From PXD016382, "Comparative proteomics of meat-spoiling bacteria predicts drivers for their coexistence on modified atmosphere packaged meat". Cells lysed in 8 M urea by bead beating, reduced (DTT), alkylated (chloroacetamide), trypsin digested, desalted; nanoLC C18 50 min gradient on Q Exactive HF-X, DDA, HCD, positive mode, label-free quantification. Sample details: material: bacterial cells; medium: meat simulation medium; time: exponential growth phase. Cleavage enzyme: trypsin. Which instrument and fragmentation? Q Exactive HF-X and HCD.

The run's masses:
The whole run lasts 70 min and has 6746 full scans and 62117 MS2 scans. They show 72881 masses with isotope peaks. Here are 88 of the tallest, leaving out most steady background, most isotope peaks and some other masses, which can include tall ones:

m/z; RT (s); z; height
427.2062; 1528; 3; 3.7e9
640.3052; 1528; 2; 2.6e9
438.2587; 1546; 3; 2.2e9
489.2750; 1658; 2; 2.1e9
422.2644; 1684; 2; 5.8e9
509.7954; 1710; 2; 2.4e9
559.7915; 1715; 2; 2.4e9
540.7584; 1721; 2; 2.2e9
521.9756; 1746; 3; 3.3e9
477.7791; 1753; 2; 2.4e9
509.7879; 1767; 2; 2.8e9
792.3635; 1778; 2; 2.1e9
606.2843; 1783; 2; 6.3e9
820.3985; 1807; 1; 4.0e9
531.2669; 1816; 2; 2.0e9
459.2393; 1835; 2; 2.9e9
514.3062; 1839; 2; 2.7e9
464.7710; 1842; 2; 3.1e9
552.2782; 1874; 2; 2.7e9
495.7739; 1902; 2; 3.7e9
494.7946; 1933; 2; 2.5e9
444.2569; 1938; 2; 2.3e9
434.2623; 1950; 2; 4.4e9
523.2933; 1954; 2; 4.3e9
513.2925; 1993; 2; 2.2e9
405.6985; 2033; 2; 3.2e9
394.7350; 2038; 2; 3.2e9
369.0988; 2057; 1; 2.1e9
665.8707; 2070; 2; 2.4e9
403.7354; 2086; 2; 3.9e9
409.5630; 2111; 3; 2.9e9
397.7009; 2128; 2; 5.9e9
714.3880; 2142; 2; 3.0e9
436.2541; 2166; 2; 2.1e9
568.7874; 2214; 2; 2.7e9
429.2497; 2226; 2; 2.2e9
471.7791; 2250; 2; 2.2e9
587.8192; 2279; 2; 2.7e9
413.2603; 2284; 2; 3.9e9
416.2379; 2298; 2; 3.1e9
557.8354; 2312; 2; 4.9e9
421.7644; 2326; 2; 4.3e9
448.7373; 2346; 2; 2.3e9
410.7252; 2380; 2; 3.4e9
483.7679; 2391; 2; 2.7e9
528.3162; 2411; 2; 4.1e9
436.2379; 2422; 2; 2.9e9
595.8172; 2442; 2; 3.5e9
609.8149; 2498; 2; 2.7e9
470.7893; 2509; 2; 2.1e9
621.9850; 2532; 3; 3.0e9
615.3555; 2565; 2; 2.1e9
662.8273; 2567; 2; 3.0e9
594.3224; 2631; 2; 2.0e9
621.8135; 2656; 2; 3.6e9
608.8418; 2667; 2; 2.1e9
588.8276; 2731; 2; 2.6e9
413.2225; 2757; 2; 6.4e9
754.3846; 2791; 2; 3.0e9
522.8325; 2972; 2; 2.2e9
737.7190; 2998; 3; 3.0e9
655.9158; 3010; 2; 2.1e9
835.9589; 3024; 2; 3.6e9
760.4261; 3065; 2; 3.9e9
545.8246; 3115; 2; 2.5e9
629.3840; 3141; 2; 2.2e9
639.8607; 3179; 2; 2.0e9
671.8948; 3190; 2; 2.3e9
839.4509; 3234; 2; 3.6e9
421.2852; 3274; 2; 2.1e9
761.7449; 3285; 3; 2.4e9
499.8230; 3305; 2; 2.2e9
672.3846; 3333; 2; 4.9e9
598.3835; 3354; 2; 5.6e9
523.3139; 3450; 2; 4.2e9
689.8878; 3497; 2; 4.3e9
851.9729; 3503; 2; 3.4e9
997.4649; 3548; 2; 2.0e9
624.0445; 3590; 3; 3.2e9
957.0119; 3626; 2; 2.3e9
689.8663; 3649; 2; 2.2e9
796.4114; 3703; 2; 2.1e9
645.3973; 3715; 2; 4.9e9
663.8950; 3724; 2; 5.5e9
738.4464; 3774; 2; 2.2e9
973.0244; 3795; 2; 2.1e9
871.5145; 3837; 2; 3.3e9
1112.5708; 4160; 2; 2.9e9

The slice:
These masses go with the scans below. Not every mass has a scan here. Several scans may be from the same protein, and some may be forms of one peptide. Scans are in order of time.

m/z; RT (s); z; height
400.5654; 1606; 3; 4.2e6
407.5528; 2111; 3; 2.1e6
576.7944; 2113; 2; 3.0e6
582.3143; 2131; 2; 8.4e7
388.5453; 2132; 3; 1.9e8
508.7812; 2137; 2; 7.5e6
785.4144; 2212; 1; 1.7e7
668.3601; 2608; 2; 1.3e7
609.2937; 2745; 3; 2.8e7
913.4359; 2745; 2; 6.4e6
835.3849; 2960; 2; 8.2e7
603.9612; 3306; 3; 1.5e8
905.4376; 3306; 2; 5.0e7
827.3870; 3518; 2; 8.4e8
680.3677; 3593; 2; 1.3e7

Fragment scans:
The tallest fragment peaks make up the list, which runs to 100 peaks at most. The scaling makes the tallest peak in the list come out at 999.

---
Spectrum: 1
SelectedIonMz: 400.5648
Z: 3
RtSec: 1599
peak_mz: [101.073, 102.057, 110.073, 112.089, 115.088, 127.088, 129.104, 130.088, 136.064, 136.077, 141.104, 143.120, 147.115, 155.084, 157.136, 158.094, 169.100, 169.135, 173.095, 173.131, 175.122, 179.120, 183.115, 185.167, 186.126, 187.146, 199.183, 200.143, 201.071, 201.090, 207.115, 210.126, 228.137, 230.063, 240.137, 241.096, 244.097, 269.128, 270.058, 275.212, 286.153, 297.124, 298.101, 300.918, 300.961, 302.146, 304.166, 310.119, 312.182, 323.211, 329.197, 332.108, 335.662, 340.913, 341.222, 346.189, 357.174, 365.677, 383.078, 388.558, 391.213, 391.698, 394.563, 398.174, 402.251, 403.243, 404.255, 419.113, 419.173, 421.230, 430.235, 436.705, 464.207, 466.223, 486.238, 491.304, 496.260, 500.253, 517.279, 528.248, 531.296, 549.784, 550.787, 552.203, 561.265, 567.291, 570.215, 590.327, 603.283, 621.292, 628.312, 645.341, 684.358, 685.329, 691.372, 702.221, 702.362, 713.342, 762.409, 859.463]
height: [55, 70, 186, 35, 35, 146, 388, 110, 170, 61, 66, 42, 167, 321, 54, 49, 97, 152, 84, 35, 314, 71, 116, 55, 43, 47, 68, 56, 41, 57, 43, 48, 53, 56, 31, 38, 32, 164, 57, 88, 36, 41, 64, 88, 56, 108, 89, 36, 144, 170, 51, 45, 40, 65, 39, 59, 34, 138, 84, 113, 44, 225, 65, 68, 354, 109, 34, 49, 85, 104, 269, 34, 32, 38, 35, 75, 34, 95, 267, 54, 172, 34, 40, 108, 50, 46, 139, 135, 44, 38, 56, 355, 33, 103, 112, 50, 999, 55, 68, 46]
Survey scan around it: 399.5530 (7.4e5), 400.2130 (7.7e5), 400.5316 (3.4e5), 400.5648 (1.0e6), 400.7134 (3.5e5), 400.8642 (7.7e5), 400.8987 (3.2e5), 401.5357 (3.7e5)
Annotation:
m/z 147.115: y1
m/z 275.212: y2
m/z 404.255: y3
m/z 590.327: y5
m/z 691.372: y6
m/z 346.189: y6^2
m/z 762.409: y7
m/z 859.463: y8
m/z 430.235: y8^2
m/z 228.137: b2
m/z 341.222: b3
m/z 129.104: y1-18
m/z 130.088: y1-17
m/z 421.230: y8-18^2
m/z 210.126: b2-18
m/z 323.211: b3-18
m/z 491.304: b5-18
m/z 101.073: a1
m/z 200.143: a2
m/z 394.563: p-18^3
m/z 102.057: immonium E
Top candidate: QVIPATGEEKK [secure]
Source protein: Uncharacterized protein (CKN69_11225, A0A2R8A1H3)

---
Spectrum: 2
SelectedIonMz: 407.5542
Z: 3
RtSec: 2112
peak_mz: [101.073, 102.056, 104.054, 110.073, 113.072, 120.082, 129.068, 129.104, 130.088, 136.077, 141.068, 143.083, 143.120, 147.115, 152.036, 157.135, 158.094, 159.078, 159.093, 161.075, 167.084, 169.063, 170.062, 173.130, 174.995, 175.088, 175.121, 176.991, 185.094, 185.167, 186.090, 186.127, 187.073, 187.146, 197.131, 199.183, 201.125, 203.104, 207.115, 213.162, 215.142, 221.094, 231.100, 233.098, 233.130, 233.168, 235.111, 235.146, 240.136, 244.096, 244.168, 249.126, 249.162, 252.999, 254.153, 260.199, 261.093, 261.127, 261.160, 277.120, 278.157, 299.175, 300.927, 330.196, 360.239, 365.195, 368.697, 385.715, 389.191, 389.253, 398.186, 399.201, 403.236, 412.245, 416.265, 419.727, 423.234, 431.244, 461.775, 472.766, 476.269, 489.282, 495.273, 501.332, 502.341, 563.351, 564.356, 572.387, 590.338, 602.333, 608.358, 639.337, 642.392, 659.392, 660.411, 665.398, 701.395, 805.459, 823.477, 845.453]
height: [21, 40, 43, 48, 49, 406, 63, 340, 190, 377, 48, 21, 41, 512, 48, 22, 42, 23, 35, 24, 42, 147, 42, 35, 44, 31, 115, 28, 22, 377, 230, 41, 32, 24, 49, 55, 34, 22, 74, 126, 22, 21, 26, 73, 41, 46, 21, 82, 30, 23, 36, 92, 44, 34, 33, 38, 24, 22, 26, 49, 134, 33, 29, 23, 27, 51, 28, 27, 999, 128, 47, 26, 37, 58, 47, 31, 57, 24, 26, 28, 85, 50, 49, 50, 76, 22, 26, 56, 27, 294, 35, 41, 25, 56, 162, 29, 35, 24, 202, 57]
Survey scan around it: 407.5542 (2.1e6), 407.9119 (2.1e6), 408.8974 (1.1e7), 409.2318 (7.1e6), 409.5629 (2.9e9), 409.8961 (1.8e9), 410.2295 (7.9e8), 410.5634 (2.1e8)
Annotation:
m/z 175.121: y1
m/z 360.239: y2
m/z 489.282: y3
m/z 659.392: y5
m/z 330.196: y5^2
m/z 845.453: y7
m/z 423.234: y7^2
m/z 472.766: y8^2
m/z 277.120: b2
m/z 158.094: y1-17
m/z 385.715: y6-18^2
m/z 249.126: a2
m/z 102.056: immonium E
m/z 120.082: immonium F
Top candidate: FEVGEGIEK(cam)R [uncertain]
Source protein: Elongation factor Ts (tsf, A0A2R8A0E4), if the peptide is right

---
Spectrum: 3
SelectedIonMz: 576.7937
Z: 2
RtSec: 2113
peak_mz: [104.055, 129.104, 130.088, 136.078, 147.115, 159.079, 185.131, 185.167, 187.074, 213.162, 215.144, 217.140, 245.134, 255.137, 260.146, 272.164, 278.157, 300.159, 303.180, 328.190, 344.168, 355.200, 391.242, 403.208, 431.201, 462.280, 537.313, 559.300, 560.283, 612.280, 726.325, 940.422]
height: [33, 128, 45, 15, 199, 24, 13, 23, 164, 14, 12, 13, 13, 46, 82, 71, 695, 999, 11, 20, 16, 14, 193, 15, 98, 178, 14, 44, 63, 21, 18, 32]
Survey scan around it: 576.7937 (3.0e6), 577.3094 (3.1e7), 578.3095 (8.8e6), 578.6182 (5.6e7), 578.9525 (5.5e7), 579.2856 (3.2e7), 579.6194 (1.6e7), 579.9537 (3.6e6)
Annotation: no ion series assigned
Top candidate: unassigned

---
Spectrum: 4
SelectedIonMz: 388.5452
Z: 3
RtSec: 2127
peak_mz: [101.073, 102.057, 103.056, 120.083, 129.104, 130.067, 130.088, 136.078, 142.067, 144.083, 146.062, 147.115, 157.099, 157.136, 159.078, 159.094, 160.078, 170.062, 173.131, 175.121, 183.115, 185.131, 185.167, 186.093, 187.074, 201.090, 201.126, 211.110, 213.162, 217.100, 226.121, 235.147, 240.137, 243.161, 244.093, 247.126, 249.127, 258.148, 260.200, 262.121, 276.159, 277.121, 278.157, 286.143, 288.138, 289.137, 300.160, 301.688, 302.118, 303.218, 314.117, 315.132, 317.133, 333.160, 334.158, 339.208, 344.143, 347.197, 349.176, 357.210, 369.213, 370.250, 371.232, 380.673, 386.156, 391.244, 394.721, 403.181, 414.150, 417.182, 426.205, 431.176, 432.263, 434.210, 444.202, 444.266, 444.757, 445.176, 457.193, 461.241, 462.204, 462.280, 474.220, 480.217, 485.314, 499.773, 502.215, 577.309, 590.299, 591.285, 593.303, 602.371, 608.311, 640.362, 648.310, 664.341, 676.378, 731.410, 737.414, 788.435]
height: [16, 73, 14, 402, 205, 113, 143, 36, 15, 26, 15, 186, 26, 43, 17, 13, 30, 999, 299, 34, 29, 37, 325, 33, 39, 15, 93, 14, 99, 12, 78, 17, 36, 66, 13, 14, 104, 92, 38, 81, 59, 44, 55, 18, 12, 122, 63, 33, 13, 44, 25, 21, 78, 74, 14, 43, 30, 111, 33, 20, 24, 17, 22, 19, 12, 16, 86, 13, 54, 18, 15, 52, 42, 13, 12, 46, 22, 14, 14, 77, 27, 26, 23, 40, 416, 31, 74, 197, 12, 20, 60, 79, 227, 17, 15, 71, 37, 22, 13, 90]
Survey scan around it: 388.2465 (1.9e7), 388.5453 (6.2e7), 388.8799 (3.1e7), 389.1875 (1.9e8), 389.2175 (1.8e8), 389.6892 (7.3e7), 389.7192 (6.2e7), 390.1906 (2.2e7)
Annotation:
m/z 175.121: y1
m/z 303.218: y2
m/z 432.263: y3
m/z 602.371: y5
m/z 301.688: y5^2
m/z 731.410: y6
m/z 788.435: y7
m/z 394.721: y7^2
m/z 277.121: b2
m/z 499.773: y9-18^2
m/z 249.127: a2
m/z 102.057: immonium E
m/z 120.083: immonium F
Top candidate: FEVGEGIEKR [probable]
Source protein: Elongation factor Ts (tsf, A0A2R8A0E4)
Likely interfering peptide: TVDALMK [z=2] - y1 147.115, b2 201.126, y2 278.157, y3 391.244, y4 462.280, y5 577.309, y6 676.378

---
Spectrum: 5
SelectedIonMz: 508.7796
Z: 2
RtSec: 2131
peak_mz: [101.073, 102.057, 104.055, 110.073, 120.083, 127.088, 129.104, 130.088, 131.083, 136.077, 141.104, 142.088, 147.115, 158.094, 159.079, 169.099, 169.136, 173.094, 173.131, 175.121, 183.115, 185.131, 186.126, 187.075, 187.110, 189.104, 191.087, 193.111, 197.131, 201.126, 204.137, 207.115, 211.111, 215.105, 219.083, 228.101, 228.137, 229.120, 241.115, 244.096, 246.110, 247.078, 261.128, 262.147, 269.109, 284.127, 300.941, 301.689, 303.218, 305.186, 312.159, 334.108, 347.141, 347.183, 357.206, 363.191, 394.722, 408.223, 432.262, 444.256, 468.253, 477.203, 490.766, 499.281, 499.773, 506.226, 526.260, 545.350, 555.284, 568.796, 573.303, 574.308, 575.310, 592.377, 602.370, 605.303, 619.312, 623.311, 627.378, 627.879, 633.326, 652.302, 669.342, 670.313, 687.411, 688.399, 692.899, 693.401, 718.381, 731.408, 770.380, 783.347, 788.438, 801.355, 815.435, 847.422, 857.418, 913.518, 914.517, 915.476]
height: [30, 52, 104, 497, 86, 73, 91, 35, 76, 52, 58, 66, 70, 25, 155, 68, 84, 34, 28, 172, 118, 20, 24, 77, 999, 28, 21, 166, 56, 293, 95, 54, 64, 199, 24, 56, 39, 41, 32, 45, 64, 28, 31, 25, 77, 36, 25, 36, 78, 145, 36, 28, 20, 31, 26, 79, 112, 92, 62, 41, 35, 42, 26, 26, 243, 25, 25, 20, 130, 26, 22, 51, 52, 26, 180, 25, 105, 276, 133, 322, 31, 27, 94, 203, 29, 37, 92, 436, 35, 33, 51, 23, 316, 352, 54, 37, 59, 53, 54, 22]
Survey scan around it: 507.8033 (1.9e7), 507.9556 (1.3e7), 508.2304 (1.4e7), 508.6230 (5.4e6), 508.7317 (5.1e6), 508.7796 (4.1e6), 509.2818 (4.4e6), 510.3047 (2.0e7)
Against scan 4, the neutral mass is about 147.07 Da lighter. Recurring here: that scan's y1, y2, y3, y5, y5^2, y6, y7 and y7^2.
Annotation:
m/z 175.121: y1
m/z 303.218: y2
m/z 432.262: y3
m/z 545.350: y4
m/z 602.370: y5
m/z 301.689: y5^2
m/z 731.408: y6
m/z 788.438: y7
m/z 394.722: y7^2
m/z 444.256: y8^2
m/z 229.120: b2
m/z 158.094: y1-17
m/z 357.206: y6-18^2
m/z 211.111: b2-18
m/z 102.057: a1
m/z 201.126: a2
m/z 499.773: p-18^2
Top candidate: EVGEGIEKR [secure]
Source protein: Elongation factor Ts (tsf, A0A2R8A0E4)

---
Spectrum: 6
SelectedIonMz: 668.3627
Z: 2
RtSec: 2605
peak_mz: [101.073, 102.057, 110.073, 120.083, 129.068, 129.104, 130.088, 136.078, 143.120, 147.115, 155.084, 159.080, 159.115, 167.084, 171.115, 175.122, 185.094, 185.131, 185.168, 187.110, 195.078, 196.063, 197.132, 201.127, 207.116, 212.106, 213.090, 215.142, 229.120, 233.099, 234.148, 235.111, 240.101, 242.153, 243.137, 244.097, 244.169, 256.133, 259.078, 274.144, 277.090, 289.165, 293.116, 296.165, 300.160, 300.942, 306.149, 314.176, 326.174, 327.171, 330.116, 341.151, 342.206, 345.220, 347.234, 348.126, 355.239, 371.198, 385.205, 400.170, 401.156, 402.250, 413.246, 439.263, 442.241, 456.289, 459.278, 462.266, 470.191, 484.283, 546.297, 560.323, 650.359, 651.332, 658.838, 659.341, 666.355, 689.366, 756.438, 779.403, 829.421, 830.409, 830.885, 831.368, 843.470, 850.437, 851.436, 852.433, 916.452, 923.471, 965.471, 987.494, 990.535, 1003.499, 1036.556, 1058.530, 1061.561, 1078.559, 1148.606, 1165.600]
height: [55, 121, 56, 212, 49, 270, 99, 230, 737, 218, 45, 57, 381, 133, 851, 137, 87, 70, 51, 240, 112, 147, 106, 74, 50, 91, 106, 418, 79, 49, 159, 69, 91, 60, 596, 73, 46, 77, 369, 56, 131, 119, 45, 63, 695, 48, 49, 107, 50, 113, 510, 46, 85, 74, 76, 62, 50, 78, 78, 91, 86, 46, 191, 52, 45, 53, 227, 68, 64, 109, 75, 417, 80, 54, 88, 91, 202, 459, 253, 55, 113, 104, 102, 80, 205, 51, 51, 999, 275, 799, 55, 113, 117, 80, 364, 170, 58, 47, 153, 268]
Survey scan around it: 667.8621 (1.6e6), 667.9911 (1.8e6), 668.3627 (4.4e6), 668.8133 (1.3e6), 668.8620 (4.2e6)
Annotation:
m/z 175.122: y1
m/z 289.165: y2
m/z 402.250: y3
m/z 459.278: y4
m/z 560.323: y5
m/z 689.366: y6
m/z 852.433: y7
m/z 923.471: y8
m/z 1036.556: y9
m/z 1165.600: y10
m/z 171.115: b2
m/z 300.160: b3
m/z 413.246: b4
m/z 484.283: b5
m/z 916.452: b9-18
m/z 143.120: a2
m/z 456.289: a5
m/z 159.080: TG internal
m/z 185.131: LA internal
m/z 201.127: VE-28 internal
m/z 207.116: AY-28 internal
m/z 215.142: EL-28 internal
m/z 229.120: VE internal
m/z 235.111: AY internal
m/z 243.137: EL internal
m/z 293.116: YE internal
m/z 296.165: ELA-18 internal
m/z 314.176: ELA internal
m/z 342.206: VEL internal
m/z 102.057: immonium E
m/z 136.078: immonium Y
Top candidate: AVELAYETGINR [probable]
Source protein: Uncharacterized protein (CKN69_11225, A0A2R8A1H3)

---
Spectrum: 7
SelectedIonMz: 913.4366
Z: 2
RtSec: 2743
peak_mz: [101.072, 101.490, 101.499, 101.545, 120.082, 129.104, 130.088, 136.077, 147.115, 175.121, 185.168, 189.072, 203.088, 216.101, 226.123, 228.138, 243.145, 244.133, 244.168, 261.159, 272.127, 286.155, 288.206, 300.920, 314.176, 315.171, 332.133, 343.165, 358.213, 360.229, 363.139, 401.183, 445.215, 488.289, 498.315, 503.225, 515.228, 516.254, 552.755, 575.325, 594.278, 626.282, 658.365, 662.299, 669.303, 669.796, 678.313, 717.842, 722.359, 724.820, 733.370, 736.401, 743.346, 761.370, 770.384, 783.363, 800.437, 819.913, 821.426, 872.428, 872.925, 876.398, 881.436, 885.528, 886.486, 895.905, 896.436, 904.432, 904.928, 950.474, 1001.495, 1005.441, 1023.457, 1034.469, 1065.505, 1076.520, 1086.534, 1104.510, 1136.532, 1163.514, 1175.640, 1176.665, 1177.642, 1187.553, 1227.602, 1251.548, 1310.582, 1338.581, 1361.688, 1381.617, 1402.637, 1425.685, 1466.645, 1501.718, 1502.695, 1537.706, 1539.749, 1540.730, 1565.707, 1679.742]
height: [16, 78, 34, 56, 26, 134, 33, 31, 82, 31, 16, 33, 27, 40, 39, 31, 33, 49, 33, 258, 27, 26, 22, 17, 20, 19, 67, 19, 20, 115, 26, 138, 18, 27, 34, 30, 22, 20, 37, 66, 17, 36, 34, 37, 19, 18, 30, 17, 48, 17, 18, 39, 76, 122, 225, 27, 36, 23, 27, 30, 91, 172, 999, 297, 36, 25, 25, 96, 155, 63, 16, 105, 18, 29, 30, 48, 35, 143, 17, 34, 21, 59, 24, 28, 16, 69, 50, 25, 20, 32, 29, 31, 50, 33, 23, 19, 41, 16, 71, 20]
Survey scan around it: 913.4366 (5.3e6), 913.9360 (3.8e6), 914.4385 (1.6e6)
Annotation:
m/z 147.115: y1
m/z 261.159: y2
m/z 360.229: y3
m/z 488.289: y4
m/z 575.325: y5
m/z 722.359: y6
m/z 821.426: y7
m/z 950.474: y8
m/z 1065.505: y9
m/z 1425.685: y12
m/z 1540.730: y13
m/z 286.155: b2
m/z 401.183: b3
m/z 515.228: b4
m/z 662.299: b5
m/z 761.370: b6
m/z 876.398: b7
m/z 1005.441: b8
m/z 503.225: b8^2
m/z 1104.510: b9
m/z 552.755: b9^2
m/z 1251.548: b10
m/z 626.282: b10^2
m/z 1338.581: b11
m/z 669.796: b11^2
m/z 1466.645: b12
m/z 1565.707: b13
m/z 783.363: b13^2
m/z 1679.742: b14
m/z 129.104: y1-18
m/z 130.088: y1-17
m/z 244.133: y2-17
m/z 658.365: y6-64
m/z 1361.688: y12-64
m/z 1187.553: b10-64
m/z 1402.637: b12-64
m/z 724.820: b12-18^2
m/z 1501.718: b13-64
m/z 733.370: a6
m/z 1076.520: a9
m/z 1310.582: a11
m/z 881.436: p-64^2
m/z 904.432: p-18^2
m/z 904.928: p-17^2
m/z 315.171: SQV internal
m/z 363.139: M(ox)SQ internal
m/z 101.072: immonium Q
m/z 120.082: immonium F
Top candidate: REDNFVDEVM(ox)SQVNK [secure]
Source protein: Elongation factor Ts (tsf, A0A2R8A0E4)

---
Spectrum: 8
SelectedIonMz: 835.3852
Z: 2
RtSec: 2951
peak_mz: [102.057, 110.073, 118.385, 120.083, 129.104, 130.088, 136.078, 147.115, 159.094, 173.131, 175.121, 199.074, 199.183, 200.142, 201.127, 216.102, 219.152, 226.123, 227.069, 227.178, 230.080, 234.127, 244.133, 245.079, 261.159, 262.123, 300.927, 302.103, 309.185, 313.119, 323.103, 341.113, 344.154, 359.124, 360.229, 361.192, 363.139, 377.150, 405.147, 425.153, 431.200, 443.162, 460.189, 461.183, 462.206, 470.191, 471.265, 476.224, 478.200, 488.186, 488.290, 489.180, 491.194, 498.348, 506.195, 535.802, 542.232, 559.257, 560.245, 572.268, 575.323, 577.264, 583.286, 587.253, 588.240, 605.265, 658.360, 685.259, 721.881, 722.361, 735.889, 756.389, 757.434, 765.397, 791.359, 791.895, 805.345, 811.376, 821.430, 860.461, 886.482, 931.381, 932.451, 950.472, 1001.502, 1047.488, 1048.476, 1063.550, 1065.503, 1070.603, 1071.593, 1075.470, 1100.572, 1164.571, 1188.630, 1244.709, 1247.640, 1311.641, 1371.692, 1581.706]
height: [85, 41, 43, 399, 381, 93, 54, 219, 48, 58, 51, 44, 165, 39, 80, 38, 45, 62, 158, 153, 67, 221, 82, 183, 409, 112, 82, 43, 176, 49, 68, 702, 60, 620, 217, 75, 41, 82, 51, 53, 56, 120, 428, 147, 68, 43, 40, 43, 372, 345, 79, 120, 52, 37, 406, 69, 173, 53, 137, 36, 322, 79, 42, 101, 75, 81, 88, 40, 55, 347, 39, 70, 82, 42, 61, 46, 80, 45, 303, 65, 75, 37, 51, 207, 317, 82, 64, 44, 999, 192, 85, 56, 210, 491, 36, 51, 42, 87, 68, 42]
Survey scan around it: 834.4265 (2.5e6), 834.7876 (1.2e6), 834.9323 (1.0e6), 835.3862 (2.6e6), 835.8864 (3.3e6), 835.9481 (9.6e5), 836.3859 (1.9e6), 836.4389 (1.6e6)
Against scan 7, this peptide measures about 156.10 Da lighter. Recurring here: that scan's y2, y3, y4, y5, y6, y7, y8 and y9. Moved by the same mass: scan 7's b3 to 245.079 (b2 here), b4 to 359.124 (b3 here), b5 to 506.195 (b4 here), b6 to 605.265 (b5 here).
Annotation:
m/z 147.115: y1
m/z 261.159: y2
m/z 360.229: y3
m/z 488.290: y4
m/z 575.323: y5
m/z 722.361: y6
m/z 821.430: y7
m/z 950.472: y8
m/z 1065.503: y9
m/z 1164.571: y10
m/z 1311.641: y11
m/z 245.079: b2
m/z 359.124: b3
m/z 506.195: b4
m/z 605.265: b5
m/z 129.104: y1-18
m/z 130.088: y1-17
m/z 244.133: y2-17
m/z 471.265: y4-17
m/z 658.360: y6-64
m/z 757.434: y7-64
m/z 1001.502: y9-64
m/z 1047.488: y9-18
m/z 1048.476: y9-17
m/z 1100.572: y10-64
m/z 1247.640: y11-64
m/z 227.069: b2-18
m/z 341.113: b3-18
m/z 488.186: b4-18
m/z 587.253: b5-18
m/z 588.240: b5-17
m/z 931.381: b8-17
m/z 102.057: a1
m/z 478.200: a4
m/z 216.102: SQ internal
m/z 230.080: DN internal
m/z 234.127: NF-28 internal
m/z 262.123: NF internal
m/z 361.192: NFV internal
m/z 363.139: M(ox)SQ internal
m/z 377.150: DNF internal
m/z 462.206: VM(ox)SQ internal
m/z 476.224: DNFV internal
m/z 120.083: immonium F
Top candidate: EDNFVDEVM(ox)SQVNK [secure]
Source protein: Elongation factor Ts (tsf, A0A2R8A0E4)

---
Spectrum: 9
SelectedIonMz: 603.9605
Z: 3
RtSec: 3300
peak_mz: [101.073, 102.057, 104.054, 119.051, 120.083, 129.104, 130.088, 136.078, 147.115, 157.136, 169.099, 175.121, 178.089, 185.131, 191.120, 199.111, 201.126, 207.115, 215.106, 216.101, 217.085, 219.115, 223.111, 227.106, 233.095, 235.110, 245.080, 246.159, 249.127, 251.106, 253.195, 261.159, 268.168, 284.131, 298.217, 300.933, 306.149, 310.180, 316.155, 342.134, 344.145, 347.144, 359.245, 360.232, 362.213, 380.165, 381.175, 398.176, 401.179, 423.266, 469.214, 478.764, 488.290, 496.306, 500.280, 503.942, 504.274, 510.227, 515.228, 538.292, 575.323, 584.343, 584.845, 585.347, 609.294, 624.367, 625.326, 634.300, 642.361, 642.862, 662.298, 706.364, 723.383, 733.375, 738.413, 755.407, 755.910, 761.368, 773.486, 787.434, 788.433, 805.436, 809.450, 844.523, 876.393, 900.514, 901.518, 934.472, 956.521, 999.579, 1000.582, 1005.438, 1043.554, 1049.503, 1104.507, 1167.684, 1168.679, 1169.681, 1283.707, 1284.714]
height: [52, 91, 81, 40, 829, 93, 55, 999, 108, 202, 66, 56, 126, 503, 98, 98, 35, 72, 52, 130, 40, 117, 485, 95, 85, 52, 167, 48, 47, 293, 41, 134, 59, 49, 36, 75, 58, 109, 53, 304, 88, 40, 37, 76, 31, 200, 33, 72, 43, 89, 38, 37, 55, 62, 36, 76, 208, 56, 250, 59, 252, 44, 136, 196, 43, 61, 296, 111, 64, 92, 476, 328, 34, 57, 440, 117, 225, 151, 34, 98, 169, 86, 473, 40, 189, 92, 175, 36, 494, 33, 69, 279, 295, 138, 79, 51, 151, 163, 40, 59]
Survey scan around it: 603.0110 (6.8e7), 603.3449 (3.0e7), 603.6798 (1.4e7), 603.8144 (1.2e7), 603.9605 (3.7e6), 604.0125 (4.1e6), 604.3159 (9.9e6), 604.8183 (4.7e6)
Compared with scan 7, this peptide measures about 16.00 Da lighter. The peaks in common include scan 7's b7, b8, b9, y1, y2, y3, y4 and y5. Shifted by that mass: scan 7's y6 to 706.364, y7 to 805.436, y8 to 934.472, y9 to 1049.503.
Annotation:
m/z 147.115: y1
m/z 261.159: y2
m/z 360.232: y3
m/z 488.290: y4
m/z 575.323: y5
m/z 706.364: y6
m/z 805.436: y7
m/z 934.472: y8
m/z 1049.503: y9
m/z 401.179: b3
m/z 515.228: b4
m/z 662.298: b5
m/z 761.368: b6
m/z 876.393: b7
m/z 1005.438: b8
m/z 1104.507: b9
m/z 129.104: y1-18
m/z 130.088: y1-17
m/z 787.434: y7-18
m/z 634.300: a5
m/z 733.375: a6
m/z 347.144: MSQ internal
m/z 101.073: immonium Q
m/z 102.057: immonium E
m/z 104.054: immonium M
m/z 120.083: immonium F
Top candidate: REDNFVDEVMSQVNK [secure]
Source protein: Elongation factor Ts (tsf, A0A2R8A0E4)
Likely interfering peptide: IAIPEDPAVLYQHLAR [z=3] - y1 175.121, b2 185.131, y2 246.159, b3 298.217, y3 359.245, y4 496.306, y5 624.367, y7 900.514, y10 1167.684

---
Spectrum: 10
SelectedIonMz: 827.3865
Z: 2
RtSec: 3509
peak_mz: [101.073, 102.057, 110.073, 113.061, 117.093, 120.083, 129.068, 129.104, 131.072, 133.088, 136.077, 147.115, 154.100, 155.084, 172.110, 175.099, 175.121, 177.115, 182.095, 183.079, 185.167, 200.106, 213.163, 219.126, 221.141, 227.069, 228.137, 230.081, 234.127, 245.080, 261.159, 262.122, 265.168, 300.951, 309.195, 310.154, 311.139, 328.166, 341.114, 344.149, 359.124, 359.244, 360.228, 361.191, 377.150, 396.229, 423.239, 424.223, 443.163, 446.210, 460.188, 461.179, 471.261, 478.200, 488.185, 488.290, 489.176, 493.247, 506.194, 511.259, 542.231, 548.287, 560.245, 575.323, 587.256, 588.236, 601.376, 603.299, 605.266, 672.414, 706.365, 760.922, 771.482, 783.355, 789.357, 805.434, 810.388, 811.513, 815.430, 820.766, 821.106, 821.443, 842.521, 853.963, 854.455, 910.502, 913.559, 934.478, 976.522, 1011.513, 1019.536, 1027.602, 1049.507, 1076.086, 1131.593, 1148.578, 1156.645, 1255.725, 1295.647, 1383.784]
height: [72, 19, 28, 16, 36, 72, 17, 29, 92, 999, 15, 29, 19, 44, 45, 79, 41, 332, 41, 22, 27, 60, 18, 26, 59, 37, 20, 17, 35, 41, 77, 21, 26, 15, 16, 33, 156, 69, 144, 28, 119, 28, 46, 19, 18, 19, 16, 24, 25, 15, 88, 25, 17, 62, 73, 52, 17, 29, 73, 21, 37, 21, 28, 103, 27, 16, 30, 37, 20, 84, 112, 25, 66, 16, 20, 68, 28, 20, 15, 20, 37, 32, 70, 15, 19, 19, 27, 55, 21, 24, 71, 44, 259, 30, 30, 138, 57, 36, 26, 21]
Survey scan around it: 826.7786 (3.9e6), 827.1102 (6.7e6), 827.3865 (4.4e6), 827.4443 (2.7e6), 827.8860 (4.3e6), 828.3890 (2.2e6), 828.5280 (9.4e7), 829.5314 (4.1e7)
Compared with scan 8, the neutral mass is about 16.00 Da lighter. Shared peaks include that scan's b3, b4, b5, y1, y2, y3, y4 and y5. Moved by the same mass: scan 8's y6 to 706.365, y7 to 805.434, y8 to 934.478, y9 to 1049.507, y10 to 1148.578.
Annotation:
m/z 147.115: y1
m/z 261.159: y2
m/z 360.228: y3
m/z 488.290: y4
m/z 575.323: y5
m/z 706.365: y6
m/z 805.434: y7
m/z 934.478: y8
m/z 1049.507: y9
m/z 1148.578: y10
m/z 1295.647: y11
m/z 245.080: b2
m/z 359.124: b3
m/z 506.194: b4
m/z 605.266: b5
m/z 129.104: y1-18
m/z 471.261: y4-17
m/z 227.069: b2-18
m/z 341.114: b3-18
m/z 488.185: b4-18
m/z 587.256: b5-18
m/z 588.236: b5-17
m/z 102.057: a1
m/z 478.200: a4
m/z 344.149: VDE internal
m/z 361.191: NFV internal
m/z 377.150: DNF internal
m/z 446.210: VMSQ internal
m/z 101.073: immonium Q
m/z 120.083: immonium F
Top candidate: EDNFVDEVMSQVNK [secure]
Source protein: Elongation factor Ts (tsf, A0A2R8A0E4)
Likely interfering peptide: QAQISMLGEHQVENAAVALEALR [z=3] - y1 175.121, b2 200.106, b3 328.166, y3 359.244, y5 601.376, y6 672.414, y7 771.482, y8 842.521, y9 913.559, y10 1027.602, y11 1156.645, y12 1255.725, y13 1383.784

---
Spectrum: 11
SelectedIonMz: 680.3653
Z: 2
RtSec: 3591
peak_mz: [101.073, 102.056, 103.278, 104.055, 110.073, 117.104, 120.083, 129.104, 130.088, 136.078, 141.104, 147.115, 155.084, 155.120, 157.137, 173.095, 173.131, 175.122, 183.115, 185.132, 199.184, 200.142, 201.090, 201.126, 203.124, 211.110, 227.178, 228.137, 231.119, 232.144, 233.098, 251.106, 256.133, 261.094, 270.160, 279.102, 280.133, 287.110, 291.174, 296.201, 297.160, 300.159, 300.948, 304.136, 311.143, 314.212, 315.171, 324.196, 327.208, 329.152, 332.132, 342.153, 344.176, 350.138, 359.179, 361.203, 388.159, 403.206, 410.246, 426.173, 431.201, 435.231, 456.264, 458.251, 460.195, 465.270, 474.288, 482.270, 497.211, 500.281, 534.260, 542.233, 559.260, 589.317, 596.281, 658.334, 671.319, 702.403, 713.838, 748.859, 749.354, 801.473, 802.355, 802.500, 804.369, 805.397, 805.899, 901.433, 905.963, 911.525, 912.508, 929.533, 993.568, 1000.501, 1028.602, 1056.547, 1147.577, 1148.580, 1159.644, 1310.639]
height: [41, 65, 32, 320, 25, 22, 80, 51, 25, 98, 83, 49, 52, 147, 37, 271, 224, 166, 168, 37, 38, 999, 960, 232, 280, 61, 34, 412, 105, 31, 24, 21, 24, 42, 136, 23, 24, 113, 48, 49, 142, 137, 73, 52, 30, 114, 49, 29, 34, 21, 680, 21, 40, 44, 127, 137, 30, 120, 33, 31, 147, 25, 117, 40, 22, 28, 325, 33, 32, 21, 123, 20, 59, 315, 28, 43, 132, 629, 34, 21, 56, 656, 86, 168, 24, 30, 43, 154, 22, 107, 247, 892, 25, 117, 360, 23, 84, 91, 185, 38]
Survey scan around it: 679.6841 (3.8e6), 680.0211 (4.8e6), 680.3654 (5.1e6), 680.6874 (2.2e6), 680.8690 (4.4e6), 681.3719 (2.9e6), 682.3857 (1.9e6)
Annotation:
m/z 175.122: y1
m/z 361.203: y2
m/z 474.288: y3
m/z 589.317: y4
m/z 702.403: y5
m/z 801.473: y6
m/z 929.533: y7
m/z 465.270: y7^2
m/z 1028.602: y8
m/z 1159.644: y9
m/z 201.090: b2
m/z 332.132: b3
m/z 431.201: b4
m/z 559.260: b5
m/z 658.334: b6
m/z 344.176: y2-17
m/z 911.525: y7-18
m/z 912.508: y7-17
m/z 456.264: y7-18^2
m/z 542.233: b5-17
m/z 173.095: a2
m/z 304.136: a3
m/z 403.206: a4
m/z 203.124: MV-28 internal
m/z 231.119: MV internal
m/z 233.098: EM-28 internal
m/z 261.094: EM internal
m/z 327.208: VQV internal
m/z 359.179: MVQ internal
m/z 458.251: MVQV internal
m/z 101.073: immonium Q
m/z 102.056: immonium E
m/z 104.055: immonium M
Top candidate: AEMVQVIDLWR [secure]
Source protein: Uncharacterized protein (CKN69_11225, A0A2R8A1H3)
Likely interfering peptide: NISILADYFVVMHGNSEK [z=3] - y1 147.115, b2 228.137, b3 315.171, y5 534.260, y6 671.319, y8 901.433, y9 1000.501, y10 1147.577, y11 1310.639

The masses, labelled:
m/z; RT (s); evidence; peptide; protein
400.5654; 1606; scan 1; QVIPATGEEKK; Uncharacterized protein (A0A2R8A1H3)
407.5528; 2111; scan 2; FEVGEGIEK(cam)R (only a guess); tsf, if the peptide is right
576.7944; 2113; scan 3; unassigned; -
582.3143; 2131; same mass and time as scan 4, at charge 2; FEVGEGIEKR; tsf
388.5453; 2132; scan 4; FEVGEGIEKR; tsf
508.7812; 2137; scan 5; EVGEGIEKR; tsf
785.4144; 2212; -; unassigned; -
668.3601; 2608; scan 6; AVELAYETGINR; Uncharacterized protein (A0A2R8A1H3)
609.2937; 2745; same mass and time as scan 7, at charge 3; REDNFVDEVM(ox)SQVNK; tsf
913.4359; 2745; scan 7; REDNFVDEVM(ox)SQVNK; tsf
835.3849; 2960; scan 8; EDNFVDEVM(ox)SQVNK; tsf
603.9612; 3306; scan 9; REDNFVDEVMSQVNK; tsf
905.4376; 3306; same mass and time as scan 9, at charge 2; REDNFVDEVMSQVNK; tsf
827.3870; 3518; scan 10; EDNFVDEVMSQVNK; tsf
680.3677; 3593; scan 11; AEMVQVIDLWR; Uncharacterized protein (A0A2R8A1H3)

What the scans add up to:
- Scans 1, 6 and 11: 3 peptides of Uncharacterized protein (CKN69_11225, A0A2R8A1H3). These scans cover residues 16-38 and 50-60 of its 90 residues.
- Scans 4, 5, 7, 8, 9 and 10: 4 peptides of Elongation factor Ts (tsf, A0A2R8A0E4). These scans cover residues 270-293 of its 293 residues. Scan 2 may belong here too.